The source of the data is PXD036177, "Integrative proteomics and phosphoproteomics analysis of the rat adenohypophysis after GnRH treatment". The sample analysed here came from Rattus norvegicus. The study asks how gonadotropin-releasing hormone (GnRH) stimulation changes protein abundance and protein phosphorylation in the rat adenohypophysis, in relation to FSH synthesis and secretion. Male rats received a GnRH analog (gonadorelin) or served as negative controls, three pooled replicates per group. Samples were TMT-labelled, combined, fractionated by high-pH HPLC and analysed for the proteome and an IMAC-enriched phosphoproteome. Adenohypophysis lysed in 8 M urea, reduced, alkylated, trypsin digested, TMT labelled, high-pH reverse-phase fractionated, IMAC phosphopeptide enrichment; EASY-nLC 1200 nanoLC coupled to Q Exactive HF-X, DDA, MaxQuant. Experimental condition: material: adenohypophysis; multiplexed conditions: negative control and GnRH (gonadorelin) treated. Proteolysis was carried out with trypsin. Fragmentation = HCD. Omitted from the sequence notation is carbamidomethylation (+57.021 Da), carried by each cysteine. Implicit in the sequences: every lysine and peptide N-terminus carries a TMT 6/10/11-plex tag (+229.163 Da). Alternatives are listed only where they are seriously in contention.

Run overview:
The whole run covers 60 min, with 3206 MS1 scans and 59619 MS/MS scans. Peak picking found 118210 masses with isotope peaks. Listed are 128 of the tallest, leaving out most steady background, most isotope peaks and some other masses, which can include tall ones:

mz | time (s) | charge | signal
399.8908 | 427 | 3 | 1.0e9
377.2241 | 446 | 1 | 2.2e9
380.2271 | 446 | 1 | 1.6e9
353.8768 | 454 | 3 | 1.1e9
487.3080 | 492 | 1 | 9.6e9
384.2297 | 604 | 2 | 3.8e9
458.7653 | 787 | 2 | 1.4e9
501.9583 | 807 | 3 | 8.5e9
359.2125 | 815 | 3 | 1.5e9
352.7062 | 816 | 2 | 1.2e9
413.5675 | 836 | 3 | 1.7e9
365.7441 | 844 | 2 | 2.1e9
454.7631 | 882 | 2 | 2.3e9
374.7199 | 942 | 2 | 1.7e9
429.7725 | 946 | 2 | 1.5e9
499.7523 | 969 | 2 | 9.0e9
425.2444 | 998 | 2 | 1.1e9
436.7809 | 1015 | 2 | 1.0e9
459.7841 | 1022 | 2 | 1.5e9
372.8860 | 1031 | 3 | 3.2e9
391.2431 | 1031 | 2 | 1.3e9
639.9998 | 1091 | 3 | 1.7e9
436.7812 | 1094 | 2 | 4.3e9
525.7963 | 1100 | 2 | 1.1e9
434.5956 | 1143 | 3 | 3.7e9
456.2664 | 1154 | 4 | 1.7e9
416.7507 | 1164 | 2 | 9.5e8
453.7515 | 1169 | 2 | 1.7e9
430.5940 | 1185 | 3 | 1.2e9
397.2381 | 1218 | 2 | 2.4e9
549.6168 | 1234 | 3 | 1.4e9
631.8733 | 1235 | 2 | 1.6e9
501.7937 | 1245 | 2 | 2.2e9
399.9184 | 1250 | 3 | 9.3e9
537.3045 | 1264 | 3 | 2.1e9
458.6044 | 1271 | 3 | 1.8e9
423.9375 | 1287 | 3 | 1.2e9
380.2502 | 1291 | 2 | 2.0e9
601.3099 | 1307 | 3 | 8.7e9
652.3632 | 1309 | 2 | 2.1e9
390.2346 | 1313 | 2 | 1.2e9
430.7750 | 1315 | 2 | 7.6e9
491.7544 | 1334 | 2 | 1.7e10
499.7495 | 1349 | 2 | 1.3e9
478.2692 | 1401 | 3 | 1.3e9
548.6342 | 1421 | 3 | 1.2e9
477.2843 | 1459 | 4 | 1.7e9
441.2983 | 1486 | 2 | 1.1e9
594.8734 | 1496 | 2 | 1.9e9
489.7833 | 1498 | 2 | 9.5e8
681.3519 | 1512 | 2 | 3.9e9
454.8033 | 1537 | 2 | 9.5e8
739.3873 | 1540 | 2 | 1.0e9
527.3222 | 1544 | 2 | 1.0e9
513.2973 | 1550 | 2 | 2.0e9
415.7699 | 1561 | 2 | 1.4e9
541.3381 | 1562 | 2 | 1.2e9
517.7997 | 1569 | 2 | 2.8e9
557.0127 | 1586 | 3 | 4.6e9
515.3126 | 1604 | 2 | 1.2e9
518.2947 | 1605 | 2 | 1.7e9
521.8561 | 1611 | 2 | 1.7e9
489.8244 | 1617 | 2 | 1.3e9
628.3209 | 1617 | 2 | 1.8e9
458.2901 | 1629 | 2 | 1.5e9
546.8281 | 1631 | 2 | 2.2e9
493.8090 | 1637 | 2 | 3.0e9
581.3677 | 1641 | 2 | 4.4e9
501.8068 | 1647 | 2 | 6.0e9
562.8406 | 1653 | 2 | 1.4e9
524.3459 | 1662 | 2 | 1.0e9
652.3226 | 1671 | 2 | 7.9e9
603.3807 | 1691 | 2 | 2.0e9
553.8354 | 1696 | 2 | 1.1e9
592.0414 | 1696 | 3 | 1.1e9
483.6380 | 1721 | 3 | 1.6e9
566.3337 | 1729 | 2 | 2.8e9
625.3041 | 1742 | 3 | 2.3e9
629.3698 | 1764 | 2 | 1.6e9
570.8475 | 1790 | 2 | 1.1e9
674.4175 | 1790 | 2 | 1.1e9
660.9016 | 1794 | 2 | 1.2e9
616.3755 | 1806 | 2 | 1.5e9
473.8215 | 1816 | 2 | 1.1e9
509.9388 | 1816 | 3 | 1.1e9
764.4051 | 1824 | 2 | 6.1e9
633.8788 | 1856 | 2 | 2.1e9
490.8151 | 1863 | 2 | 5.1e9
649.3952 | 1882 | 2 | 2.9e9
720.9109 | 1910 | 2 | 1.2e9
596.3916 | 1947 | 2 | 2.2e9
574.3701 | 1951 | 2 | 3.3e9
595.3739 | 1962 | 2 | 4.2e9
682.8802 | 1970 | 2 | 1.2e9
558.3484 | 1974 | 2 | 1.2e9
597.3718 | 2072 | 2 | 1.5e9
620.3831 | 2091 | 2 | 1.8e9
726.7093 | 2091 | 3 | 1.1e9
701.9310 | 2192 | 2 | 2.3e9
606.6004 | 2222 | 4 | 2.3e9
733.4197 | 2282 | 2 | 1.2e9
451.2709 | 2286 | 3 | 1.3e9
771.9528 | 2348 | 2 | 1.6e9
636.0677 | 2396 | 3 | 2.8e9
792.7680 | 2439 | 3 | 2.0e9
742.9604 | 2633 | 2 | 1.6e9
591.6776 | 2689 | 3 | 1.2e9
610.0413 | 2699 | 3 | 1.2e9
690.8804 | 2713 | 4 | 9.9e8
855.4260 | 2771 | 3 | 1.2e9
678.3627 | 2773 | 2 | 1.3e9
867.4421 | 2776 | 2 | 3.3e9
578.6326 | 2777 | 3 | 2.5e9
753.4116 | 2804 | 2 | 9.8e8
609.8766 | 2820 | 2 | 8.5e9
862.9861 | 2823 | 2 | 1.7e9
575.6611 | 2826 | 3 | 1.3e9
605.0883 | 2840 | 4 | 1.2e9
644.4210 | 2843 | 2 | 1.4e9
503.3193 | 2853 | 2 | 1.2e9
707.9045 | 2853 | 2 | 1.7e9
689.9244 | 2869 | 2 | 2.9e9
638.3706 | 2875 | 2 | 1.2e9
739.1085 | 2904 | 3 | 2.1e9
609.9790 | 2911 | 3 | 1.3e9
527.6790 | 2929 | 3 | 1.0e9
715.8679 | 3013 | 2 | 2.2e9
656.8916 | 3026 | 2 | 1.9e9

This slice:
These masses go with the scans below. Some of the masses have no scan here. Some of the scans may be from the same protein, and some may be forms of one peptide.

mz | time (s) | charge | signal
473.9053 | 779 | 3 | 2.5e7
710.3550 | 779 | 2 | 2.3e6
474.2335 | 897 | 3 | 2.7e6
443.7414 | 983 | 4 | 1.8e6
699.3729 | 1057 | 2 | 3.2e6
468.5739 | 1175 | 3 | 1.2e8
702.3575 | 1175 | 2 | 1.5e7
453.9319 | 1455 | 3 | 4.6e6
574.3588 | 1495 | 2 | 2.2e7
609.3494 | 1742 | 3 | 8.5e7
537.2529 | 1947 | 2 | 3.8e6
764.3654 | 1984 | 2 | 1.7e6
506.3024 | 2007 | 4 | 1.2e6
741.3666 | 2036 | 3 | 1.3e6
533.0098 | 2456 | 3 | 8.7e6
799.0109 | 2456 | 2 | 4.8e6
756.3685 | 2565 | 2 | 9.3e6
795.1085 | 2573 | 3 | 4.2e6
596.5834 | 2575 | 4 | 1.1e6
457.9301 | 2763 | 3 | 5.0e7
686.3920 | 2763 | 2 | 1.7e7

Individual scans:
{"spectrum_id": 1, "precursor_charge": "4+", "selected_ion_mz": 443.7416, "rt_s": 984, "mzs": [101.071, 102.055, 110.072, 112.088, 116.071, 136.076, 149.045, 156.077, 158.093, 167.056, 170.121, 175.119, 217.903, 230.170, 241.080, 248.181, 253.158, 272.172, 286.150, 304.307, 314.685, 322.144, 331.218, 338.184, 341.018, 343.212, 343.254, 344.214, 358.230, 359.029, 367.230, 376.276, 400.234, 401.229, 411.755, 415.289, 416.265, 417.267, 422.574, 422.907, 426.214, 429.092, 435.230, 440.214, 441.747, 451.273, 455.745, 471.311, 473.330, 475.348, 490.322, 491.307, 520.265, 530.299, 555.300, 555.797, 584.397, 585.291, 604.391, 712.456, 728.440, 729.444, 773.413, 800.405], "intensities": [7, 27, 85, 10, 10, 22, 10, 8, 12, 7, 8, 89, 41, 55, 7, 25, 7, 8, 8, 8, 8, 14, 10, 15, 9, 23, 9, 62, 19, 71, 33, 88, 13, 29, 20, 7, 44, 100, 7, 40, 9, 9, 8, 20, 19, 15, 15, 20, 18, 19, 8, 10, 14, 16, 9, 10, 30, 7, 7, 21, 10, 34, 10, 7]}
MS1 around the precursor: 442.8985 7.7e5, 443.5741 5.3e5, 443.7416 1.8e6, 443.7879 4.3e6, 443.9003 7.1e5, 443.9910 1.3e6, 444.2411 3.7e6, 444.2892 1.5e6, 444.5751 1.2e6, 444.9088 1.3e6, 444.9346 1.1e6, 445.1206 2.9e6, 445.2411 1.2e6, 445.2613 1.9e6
Fragment ions:
y1: 376.276
y2: 475.348
y3: 604.391
b1: 331.218
b5: 773.413
b6^2: 455.745
b7^2: 520.265
immonium E: 102.055
immonium H: 110.072
tag ion: 230.170
First choice: TTHGFHEEEVK
P(correct): 0.85
Could also be: another sequence or form (0.15)

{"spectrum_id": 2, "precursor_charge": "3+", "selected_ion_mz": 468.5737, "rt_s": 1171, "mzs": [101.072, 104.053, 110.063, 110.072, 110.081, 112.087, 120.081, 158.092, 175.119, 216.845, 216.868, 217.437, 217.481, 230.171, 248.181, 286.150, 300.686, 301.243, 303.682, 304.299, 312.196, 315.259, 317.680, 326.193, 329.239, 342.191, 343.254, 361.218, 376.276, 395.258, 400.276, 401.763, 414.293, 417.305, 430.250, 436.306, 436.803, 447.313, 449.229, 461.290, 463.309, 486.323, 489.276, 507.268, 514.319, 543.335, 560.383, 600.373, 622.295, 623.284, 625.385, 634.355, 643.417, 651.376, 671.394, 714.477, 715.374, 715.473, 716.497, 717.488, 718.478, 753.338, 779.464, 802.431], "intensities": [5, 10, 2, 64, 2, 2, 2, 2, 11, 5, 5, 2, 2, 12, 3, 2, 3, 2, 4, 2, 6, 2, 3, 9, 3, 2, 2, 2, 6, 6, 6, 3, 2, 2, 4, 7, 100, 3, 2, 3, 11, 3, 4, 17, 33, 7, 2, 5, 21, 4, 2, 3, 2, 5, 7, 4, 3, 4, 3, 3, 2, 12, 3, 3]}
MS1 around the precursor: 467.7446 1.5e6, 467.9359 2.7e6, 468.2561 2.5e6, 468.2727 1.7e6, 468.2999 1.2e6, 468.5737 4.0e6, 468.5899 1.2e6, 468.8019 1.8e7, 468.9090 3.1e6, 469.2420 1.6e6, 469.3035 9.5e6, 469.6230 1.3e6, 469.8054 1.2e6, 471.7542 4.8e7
Fragment ions:
y1: 175.119
y4: 507.268
y5: 622.295
y6: 753.338
b1: 329.239
b2: 400.276
b3: 514.319
b4: 651.376
b4^2: 326.193
b6^2: 449.229
y1-17: 158.092
y2-17: 286.150
b4-17: 634.355
b4-17^2: 317.680
a1: 301.243
a3: 486.323
immonium Q: 101.072
immonium M: 104.053
immonium H: 110.072
immonium R-17: 112.087
immonium F: 120.081
tag ion: 230.171
First choice: VANHMDGFQR
P(correct): 0.99

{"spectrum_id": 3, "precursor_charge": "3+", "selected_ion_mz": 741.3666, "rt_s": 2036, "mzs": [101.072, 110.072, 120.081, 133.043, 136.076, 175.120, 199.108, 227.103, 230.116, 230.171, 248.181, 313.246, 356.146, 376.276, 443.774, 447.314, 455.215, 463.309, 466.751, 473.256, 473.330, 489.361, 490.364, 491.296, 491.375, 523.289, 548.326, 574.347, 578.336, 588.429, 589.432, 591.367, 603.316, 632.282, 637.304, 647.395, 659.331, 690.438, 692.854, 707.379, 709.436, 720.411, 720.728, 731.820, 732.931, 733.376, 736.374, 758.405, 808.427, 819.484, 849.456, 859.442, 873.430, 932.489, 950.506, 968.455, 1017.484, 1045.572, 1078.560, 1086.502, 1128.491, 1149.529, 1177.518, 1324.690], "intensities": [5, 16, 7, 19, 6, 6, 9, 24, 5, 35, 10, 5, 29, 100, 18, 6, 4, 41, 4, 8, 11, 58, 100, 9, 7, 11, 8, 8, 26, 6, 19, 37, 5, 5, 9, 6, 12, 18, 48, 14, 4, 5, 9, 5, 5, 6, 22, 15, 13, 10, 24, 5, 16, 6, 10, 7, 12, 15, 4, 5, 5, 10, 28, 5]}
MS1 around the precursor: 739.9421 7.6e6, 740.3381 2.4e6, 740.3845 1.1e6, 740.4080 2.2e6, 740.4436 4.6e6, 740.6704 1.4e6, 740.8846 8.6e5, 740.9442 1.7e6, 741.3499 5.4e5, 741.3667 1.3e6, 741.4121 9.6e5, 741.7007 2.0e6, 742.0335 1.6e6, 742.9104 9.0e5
Fragment ions:
y1: 376.276
y2: 463.309
y3: 591.367
y4: 690.438
y5: 819.484
y7: 1045.572
y7^2: 523.289
b2: 473.256
b3: 659.331
b4: 758.405
b5: 873.430
b7: 1017.484
b8: 1177.518
y3-17: 574.347
a8: 1149.529
int. PEE: 356.146
int. PEEV: 455.215
immonium Q: 101.072
immonium C(cam): 133.043
tag ion: 230.171
First choice: QDWVDSGCPEEVQSK
P(correct): 0.99

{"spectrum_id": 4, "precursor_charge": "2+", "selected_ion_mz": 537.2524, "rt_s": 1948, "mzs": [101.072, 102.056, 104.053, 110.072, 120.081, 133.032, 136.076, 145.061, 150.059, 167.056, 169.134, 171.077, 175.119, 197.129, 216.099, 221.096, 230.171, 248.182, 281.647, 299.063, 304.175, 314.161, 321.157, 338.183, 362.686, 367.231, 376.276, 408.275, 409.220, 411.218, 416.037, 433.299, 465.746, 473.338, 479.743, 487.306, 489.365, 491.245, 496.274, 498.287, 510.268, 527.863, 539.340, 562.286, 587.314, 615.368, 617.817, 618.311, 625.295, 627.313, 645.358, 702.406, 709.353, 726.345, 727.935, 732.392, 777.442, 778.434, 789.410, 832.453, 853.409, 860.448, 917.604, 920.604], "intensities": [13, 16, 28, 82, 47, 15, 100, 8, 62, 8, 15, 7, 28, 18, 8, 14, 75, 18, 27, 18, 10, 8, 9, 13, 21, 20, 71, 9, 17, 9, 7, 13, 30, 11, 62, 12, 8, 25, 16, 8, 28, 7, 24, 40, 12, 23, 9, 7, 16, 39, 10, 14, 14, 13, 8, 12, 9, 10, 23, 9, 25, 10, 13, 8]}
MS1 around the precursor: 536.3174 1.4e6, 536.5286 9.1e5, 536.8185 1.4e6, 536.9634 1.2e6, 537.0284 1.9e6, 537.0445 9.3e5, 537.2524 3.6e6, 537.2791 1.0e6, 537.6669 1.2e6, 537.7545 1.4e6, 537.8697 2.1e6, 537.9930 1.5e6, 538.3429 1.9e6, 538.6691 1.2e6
Fragment ions:
y1: 150.059
y2: 221.096
b2: 491.245
b3: 562.286
b4: 709.353
b6: 853.409
b3-64: 498.287
b4-64: 645.358
b5-64: 732.392
b6-64: 789.410
b7-64: 860.448
immonium M: 104.053
immonium F: 120.081
tag ion: 230.171
First choice: M(ox)NAFSGAM
P(correct): 0.99

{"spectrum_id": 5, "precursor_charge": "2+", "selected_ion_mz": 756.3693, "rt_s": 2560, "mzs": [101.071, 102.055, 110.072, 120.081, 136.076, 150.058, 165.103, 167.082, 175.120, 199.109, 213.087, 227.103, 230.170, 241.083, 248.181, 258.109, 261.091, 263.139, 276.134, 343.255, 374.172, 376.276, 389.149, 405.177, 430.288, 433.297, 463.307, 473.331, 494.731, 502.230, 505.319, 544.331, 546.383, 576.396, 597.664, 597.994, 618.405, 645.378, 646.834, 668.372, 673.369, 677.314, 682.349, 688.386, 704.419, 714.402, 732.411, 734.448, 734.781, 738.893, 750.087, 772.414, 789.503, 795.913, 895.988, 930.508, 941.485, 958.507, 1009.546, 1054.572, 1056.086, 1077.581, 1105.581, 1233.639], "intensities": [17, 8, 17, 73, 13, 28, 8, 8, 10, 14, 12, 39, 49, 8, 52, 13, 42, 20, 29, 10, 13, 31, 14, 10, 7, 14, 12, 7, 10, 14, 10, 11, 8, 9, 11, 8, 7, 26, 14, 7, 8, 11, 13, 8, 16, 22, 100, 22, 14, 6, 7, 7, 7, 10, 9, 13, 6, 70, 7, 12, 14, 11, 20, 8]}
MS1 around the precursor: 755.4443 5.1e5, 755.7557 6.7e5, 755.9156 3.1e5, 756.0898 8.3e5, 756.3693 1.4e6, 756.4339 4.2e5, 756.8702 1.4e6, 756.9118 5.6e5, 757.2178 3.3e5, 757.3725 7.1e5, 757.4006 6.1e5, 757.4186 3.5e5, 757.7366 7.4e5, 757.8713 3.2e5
Fragment ions:
y1: 150.058
b1: 343.255
b2: 430.288
b3: 544.331
b4: 645.378
b5: 732.411
b7: 958.507
b8: 1105.581
b9: 1233.639
y2-18: 261.091
y3-18: 389.149
b5-18: 714.402
b7-17: 941.485
a5: 704.419
a7: 930.508
a8: 1077.581
int. PEF: 374.172
int. EFQ: 405.177
int. PEFQ: 502.230
immonium Q: 101.071
immonium E: 102.055
immonium F: 120.081
tag ion: 230.170
First choice: LSNTSPEFQEM
P(correct): 0.99

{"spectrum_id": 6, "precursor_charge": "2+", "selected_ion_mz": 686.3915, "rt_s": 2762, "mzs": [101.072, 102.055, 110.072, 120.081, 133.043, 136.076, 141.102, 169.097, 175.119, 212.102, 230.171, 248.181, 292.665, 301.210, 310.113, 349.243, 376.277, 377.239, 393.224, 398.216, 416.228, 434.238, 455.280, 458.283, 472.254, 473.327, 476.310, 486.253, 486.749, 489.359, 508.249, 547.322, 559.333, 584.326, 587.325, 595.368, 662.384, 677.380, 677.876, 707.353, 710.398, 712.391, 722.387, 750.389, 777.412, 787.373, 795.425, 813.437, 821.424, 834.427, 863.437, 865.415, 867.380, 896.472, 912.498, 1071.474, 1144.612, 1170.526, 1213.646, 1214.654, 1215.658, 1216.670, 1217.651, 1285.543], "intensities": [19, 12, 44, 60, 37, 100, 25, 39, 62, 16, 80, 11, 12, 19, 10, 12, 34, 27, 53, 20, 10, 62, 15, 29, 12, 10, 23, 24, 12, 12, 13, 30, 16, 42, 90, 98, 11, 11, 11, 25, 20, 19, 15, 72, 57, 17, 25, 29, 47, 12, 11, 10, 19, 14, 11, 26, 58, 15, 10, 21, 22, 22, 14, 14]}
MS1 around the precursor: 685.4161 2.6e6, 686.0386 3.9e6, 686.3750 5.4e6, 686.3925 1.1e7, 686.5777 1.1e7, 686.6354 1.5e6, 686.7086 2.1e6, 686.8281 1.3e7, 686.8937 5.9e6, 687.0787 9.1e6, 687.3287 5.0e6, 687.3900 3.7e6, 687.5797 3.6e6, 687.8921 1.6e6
Fragment ions:
y1: 175.119
y5: 595.368
y6: 710.398
y7: 896.472
b1: 377.239
b2: 476.310
b3: 662.384
b4: 777.412
b5: 834.427
b6^2: 486.253
a1: 349.243
precursor-18^2: 677.380
precursor-17^2: 677.876
int. N(deam)GH: 310.113
immonium H: 110.072
immonium F: 120.081
tag ion: 230.171
First choice: FVWN(deam)GHLLR
P(correct): 0.99

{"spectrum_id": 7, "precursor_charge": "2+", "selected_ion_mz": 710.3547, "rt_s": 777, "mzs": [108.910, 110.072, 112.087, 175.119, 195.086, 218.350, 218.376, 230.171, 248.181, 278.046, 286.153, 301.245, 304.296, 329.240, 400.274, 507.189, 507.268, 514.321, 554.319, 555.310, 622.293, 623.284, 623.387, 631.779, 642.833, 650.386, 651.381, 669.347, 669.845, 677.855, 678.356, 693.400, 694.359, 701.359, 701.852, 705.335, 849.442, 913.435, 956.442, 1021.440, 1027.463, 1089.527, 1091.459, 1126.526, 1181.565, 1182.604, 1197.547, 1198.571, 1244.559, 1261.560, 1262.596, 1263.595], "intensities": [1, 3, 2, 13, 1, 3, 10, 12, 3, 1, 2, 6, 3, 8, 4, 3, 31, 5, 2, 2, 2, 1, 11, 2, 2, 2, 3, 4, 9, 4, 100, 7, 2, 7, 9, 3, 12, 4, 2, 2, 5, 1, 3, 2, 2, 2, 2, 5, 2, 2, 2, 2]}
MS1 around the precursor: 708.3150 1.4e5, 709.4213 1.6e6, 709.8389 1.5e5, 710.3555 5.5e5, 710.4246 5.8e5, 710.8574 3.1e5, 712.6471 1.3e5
Relative to scan 2, this peptide measures about 16.00 Da heavier. Recurring here: that scan's b1, b2, b3, b4, y1, y4 and y5.
Fragment ions:
y1: 175.119
y4: 507.268
y5: 622.293
y9: 1091.459
b1: 329.240
b2: 400.274
b3: 514.321
b4: 651.381
b6: 913.435
y2-17: 286.153
y6-64: 705.335
b6-64: 849.442
a1: 301.245
a4: 623.387
precursor-64^2: 678.356
precursor-18^2: 701.359
precursor-17^2: 701.852
immonium H: 110.072
immonium R-17: 112.087
tag ion: 230.171
First choice: VANHM(ox)DGFQR
P(correct): 0.99

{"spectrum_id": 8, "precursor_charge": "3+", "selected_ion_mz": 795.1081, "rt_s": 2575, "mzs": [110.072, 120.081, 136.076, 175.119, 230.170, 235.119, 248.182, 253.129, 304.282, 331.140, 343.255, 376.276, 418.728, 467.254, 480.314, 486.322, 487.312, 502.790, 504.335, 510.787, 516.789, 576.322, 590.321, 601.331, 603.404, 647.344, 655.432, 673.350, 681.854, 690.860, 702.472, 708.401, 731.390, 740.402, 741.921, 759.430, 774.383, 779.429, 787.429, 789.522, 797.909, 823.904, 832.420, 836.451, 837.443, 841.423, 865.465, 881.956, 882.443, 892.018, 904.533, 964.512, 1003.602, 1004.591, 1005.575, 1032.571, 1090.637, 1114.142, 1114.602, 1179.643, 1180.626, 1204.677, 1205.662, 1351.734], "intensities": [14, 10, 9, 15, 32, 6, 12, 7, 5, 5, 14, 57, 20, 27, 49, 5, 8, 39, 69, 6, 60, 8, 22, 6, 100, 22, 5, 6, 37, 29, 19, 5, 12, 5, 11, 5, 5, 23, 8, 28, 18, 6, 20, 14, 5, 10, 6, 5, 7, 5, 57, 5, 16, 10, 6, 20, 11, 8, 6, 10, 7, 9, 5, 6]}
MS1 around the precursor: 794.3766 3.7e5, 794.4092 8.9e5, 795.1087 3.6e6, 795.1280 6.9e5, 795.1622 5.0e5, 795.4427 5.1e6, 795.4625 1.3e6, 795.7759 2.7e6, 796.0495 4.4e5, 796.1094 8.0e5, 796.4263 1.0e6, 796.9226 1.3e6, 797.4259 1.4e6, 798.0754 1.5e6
Fragment ions:
y1: 376.276
y2: 504.335
y3: 603.404
y4: 702.472
y6: 904.533
y7: 1003.602
y8: 1090.637
y9: 1204.677
y10: 1351.734
b1: 343.255
b2: 480.314
b5: 779.429
b6: 836.451
b6^2: 418.728
b7^2: 467.254
b8: 1032.571
b8^2: 516.789
b9: 1179.643
b9^2: 590.321
b10^2: 647.344
b11^2: 690.860
b12^2: 740.402
b13^2: 797.909
b14^2: 841.423
y2-18: 486.322
y2-17: 487.312
b11-18^2: 681.854
b12-18^2: 731.390
b14-18^2: 832.420
b15-18^2: 881.956
b15-17^2: 882.443
int. HP: 235.119
immonium H: 110.072
immonium F: 120.081
tag ion: 230.170
First choice: IHPSDGPVFNSVDSVVQK
P(correct): 0.99

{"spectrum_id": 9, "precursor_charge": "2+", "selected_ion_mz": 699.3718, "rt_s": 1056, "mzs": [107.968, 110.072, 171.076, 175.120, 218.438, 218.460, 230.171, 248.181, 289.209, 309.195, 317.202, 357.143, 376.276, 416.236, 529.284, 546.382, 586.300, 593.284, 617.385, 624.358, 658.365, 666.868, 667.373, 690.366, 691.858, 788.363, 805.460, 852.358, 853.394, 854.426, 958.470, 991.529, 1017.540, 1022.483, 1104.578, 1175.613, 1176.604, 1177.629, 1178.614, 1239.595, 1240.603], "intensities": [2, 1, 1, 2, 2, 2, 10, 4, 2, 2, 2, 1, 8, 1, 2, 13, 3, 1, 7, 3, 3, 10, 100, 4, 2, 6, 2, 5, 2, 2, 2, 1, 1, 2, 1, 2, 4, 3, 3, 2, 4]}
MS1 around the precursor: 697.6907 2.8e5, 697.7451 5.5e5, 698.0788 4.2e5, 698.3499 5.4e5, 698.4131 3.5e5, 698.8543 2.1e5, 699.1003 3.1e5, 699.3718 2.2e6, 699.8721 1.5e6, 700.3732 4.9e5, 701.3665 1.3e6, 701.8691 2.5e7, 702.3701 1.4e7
Fragment ions:
y1: 376.276
y3: 546.382
y6: 805.460
b1: 317.202
b3: 593.284
b6: 852.358
b8: 1022.483
y8-64: 1017.540
b3-64: 529.284
b4-64: 586.300
b6-64: 788.363
b8-64: 958.470
a1: 289.209
precursor-64^2: 667.373
precursor-18^2: 690.366
tag ion: 230.171
First choice: SM(ox)EGSDGIK
P(correct): 0.99

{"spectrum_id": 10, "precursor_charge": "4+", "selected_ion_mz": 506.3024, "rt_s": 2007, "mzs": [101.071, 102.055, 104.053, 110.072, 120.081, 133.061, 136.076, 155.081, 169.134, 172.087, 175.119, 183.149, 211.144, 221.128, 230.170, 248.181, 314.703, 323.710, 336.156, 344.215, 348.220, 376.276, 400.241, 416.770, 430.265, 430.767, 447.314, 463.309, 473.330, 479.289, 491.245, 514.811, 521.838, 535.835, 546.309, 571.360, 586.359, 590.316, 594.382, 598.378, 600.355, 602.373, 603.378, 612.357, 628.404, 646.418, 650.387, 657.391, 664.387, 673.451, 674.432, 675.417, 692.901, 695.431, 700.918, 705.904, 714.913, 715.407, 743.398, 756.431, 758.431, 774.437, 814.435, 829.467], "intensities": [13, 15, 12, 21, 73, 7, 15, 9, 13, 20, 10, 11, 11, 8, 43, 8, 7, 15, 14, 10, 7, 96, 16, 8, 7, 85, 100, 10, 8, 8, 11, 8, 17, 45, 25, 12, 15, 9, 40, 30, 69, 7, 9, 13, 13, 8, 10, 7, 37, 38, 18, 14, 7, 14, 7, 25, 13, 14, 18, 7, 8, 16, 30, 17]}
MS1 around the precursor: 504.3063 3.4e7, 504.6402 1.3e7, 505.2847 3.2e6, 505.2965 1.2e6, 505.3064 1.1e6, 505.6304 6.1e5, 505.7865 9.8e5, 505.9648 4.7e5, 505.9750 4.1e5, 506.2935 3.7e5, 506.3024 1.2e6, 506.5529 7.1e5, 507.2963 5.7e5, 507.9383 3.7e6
Fragment ions:
y1: 376.276
y2: 447.314
y3: 594.382
y4: 695.431
y4^2: 348.220
b4^2: 430.767
b5^2: 479.289
b6^2: 535.835
b7^2: 600.355
b8^2: 664.387
b9^2: 714.913
b9-18^2: 705.904
int. PL-28: 183.149
int. PL: 211.144
immonium Q: 101.071
immonium E: 102.055
immonium F: 120.081
tag ion: 230.170
First choice: GSEKPLEQTFAK
P(correct): 0.99

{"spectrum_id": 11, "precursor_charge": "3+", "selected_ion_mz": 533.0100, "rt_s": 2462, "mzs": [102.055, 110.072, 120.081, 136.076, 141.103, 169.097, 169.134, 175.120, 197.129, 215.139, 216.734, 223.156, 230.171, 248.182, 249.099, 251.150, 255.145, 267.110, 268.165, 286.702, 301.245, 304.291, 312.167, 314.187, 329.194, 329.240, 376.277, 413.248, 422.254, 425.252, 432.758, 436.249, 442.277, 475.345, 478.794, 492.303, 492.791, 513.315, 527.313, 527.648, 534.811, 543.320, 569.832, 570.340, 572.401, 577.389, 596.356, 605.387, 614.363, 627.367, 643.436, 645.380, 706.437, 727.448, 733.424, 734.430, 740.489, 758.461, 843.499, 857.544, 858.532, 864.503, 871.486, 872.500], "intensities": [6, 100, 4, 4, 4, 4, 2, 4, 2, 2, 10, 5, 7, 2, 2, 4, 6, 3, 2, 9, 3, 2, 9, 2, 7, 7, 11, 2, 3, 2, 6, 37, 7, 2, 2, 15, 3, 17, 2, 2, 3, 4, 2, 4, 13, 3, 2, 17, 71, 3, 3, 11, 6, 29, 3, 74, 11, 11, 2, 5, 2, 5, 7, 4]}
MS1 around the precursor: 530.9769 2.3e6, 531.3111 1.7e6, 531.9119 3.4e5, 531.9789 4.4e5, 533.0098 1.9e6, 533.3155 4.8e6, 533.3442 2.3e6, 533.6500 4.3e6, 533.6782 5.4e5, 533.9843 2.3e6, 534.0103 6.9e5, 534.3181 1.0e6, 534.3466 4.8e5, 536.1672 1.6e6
Fragment ions:
y1: 376.277
y2: 475.345
y3: 572.401
y3^2: 286.702
y4: 643.436
y5: 740.489
b1: 329.240
b4: 645.380
b5: 758.461
b4-18: 627.367
a1: 301.245
tag ion: 230.171
First choice: VSQTLVPAPVK
P(correct): 0.90

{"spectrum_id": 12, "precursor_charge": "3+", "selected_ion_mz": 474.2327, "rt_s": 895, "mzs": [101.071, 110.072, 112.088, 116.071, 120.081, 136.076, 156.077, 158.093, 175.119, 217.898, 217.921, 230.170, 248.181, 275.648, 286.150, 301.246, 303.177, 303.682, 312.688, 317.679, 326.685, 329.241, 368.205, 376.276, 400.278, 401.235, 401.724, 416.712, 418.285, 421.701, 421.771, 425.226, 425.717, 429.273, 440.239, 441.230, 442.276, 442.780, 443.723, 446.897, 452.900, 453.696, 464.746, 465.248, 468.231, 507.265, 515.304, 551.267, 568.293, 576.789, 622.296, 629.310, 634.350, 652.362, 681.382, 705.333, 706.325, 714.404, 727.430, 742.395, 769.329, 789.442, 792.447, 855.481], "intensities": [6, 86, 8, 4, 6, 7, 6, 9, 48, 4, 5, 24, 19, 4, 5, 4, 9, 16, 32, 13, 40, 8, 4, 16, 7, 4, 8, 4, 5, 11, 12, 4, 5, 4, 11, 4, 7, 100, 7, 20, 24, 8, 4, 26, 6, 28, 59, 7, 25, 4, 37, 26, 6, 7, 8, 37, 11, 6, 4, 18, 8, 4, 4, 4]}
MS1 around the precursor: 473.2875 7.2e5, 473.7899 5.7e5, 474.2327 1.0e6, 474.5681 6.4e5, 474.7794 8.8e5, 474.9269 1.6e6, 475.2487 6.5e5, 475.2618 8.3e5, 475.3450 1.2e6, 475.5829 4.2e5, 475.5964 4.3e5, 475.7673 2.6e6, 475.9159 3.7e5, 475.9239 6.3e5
Compared with scan 7, the neutral mass is about 0.98 Da heavier. Shared peaks include that scan's b1, b2, y1, y4 and y5. Shifted by that mass: that scan's b3 to 515.304, b4 to 652.362.
Fragment ions:
y1: 175.119
y2: 303.177
y4: 507.265
y5: 622.296
y6: 769.329
y7^2: 453.696
b1: 329.241
b2: 400.278
b3: 515.304
b4: 652.362
b4^2: 326.685
y1-17: 158.093
y2-17: 286.150
y6-64: 705.333
y7-64^2: 421.701
b4-18: 634.350
b4-18^2: 317.679
a1: 301.246
precursor-64^3: 452.900
precursor-18^3: 468.231
immonium Q: 101.071
immonium H: 110.072
immonium R-17: 112.088
immonium F: 120.081
tag ion: 230.170
First choice: VAN(deam)HM(ox)DGFQR
P(correct): 0.99

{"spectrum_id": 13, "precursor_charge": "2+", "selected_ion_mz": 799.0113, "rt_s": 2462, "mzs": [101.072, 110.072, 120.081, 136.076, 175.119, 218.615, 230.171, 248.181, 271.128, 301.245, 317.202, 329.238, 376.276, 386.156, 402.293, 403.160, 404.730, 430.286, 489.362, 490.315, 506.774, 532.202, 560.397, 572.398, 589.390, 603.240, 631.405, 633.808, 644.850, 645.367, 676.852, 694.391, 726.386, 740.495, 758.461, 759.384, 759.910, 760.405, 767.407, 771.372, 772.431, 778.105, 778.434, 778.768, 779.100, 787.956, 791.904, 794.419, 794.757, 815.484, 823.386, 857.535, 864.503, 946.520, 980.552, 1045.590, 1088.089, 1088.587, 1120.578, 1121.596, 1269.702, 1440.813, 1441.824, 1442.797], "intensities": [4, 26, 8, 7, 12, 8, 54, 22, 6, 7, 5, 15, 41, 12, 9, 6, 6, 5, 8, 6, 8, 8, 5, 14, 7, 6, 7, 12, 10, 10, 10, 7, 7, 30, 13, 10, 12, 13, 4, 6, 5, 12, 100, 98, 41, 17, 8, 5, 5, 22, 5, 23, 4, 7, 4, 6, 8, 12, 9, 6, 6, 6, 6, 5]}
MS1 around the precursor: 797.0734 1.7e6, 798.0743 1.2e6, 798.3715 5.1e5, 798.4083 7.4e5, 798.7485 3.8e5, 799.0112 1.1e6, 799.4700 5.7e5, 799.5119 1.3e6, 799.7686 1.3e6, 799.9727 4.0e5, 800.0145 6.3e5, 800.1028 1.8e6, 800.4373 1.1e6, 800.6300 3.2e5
Same neutral mass as scan 11, at another charge and at about the same time. Shared peaks include scan 11's b1, b5, y1, y3 and y5.
Fragment ions:
y1: 376.276
y3: 572.398
y5: 740.495
b1: 329.238
b5: 758.461
b6: 857.535
a1: 301.245
immonium Q: 101.072
tag ion: 230.171
First choice: VSQTLVPAPVK
P(correct): 0.99
Looks chimeric with: SIM(ox)MDGKDVMPEVNK (3+), giving b2 430.286, y3 589.390, y5 815.484, b5 823.386, y6 946.520, y7 1045.590

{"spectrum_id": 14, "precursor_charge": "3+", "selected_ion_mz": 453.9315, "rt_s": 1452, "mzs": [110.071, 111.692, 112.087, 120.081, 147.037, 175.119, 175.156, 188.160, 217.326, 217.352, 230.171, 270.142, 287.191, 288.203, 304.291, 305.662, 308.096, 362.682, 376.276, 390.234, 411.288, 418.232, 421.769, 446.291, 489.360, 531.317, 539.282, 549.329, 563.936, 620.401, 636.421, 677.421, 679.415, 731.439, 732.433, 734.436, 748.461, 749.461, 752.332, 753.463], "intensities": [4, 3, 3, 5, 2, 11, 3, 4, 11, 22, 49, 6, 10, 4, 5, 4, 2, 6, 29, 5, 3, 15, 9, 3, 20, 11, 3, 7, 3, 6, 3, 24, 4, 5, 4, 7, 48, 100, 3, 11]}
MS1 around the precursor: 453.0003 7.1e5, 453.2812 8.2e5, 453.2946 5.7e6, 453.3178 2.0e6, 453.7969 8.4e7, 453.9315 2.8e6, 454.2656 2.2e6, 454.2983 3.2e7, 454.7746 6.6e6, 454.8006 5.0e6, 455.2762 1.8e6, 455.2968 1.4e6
Fragment ions:
y1: 376.276
y2: 489.360
y3: 636.421
b1: 287.191
b3: 539.282
b3^2: 270.142
b4^2: 305.662
b5^2: 362.682
immonium H: 110.071
immonium F: 120.081
tag ion: 230.171
First choice: GHDANFLK
P(correct): 0.99

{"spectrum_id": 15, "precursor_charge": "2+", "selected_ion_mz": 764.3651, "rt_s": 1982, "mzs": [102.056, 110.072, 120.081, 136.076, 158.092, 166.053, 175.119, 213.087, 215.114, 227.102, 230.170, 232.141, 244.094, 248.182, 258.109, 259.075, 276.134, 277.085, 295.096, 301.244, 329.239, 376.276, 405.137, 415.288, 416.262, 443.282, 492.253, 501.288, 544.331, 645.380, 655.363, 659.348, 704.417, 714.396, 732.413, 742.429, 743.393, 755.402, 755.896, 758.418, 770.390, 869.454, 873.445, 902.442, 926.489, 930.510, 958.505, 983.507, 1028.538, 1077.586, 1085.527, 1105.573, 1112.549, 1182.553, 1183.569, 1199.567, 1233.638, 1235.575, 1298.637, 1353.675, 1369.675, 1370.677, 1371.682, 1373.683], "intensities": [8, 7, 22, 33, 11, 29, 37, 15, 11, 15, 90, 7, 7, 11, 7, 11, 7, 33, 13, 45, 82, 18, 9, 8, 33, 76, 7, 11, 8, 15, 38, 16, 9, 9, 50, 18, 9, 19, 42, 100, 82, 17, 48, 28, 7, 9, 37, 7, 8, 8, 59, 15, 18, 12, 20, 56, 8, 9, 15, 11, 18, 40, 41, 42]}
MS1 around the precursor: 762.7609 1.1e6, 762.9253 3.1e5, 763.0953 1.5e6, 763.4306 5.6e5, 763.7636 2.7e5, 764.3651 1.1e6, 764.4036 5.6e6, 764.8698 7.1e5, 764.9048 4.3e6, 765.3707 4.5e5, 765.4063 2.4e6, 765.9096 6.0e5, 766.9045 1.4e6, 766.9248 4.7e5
Relative to scan 5, the neutral mass is about 15.99 Da heavier. Recurring here: that scan's b3, b4, b5, b7, b8 and b9. Moved by the same mass: that scan's y1 to 166.053.
Fragment ions:
y1: 166.053
y2: 295.096
b3: 544.331
b4: 645.380
b5: 732.413
b7: 958.505
b8: 1105.573
b9: 1233.638
y2-18: 277.085
b5-18: 714.396
a5: 704.417
a7: 930.510
a8: 1077.586
immonium E: 102.056
immonium F: 120.081
tag ion: 230.170
First choice: LSNTSPEFQEM(ox)
P(correct): 0.99

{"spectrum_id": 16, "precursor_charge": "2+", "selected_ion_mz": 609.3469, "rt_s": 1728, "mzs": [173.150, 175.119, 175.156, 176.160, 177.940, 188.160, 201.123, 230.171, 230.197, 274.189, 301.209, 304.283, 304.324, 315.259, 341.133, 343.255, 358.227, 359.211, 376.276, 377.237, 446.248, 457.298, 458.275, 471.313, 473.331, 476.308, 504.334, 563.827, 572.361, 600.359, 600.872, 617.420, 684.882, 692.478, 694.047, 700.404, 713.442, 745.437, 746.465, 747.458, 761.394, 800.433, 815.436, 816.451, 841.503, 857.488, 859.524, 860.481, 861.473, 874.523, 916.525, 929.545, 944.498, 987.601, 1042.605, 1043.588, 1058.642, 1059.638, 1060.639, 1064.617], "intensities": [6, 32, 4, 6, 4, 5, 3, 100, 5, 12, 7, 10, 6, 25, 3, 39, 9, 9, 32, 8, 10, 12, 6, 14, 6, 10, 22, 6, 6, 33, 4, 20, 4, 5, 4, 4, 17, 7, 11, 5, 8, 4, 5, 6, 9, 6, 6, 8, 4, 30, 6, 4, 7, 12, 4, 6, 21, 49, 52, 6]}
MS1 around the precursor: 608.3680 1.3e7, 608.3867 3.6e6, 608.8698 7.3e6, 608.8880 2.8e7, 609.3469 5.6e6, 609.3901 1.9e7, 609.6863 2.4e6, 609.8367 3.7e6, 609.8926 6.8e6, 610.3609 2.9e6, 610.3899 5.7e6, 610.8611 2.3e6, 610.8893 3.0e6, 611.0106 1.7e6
Fragment ions: -
First choice: unknown

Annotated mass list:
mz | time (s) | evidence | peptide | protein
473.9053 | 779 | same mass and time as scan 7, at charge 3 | VANHM(ox)DGFQR | Sacm1l
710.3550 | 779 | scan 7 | VANHM(ox)DGFQR | Sacm1l
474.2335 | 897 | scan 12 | VAN(deam)HM(ox)DGFQR | Sacm1l
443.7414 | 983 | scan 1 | TTHGFHEEEVK | Echdc1
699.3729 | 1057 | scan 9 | SM(ox)EGSDGIK | Dtx3l
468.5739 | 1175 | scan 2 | VANHMDGFQR | Sacm1l
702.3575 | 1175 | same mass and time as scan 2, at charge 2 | VANHMDGFQR | Sacm1l
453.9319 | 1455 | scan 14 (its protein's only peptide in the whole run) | GHDANFLK | Vsir (rests on one peptide)
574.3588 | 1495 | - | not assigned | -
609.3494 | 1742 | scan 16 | not assigned | -
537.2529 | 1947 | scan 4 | M(ox)NAFSGAM | Echdc1
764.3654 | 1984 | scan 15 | LSNTSPEFQEM(ox) | Sacm1l
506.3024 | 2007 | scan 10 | GSEKPLEQTFAK | Sacm1l
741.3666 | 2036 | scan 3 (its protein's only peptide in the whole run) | QDWVDSGCPEEVQSK | Plxdc2 (rests on one peptide)
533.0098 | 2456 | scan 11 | VSQTLVPAPVK | Dtx3l
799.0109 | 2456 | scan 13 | VSQTLVPAPVK | Dtx3l
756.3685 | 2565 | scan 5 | LSNTSPEFQEM | Sacm1l
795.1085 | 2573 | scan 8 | IHPSDGPVFNSVDSVVQK | Dtx3l
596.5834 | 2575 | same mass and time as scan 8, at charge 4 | IHPSDGPVFNSVDSVVQK | Dtx3l
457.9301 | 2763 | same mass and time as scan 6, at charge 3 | FVWN(deam)GHLLR | Sacm1l
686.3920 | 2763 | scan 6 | FVWN(deam)GHLLR | Sacm1l

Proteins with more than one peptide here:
- Scans 1 and 4: 2 peptides of Ethylmalonyl-CoA decarboxylase (Echdc1, Q6AYG5). These scans cover residues 26-36 and 67-74 of its 299 residues.
- Scans 2, 5, 6, 7, 10, 12 and 15: 4 peptides of Phosphatidylinositol-3-phosphatase SAC1 (Sacm1l, Q9ES21). These scans cover residues 146-156, 166-174, 281-290 and 312-323 of its 587 residues.
- Scans 8, 9, 11 and 13: 3 peptides of E3 ubiquitin-protein ligase (Dtx3l, A6IRE9). These scans cover residues 128-145, 176-184 and 354-364 of its 751 residues.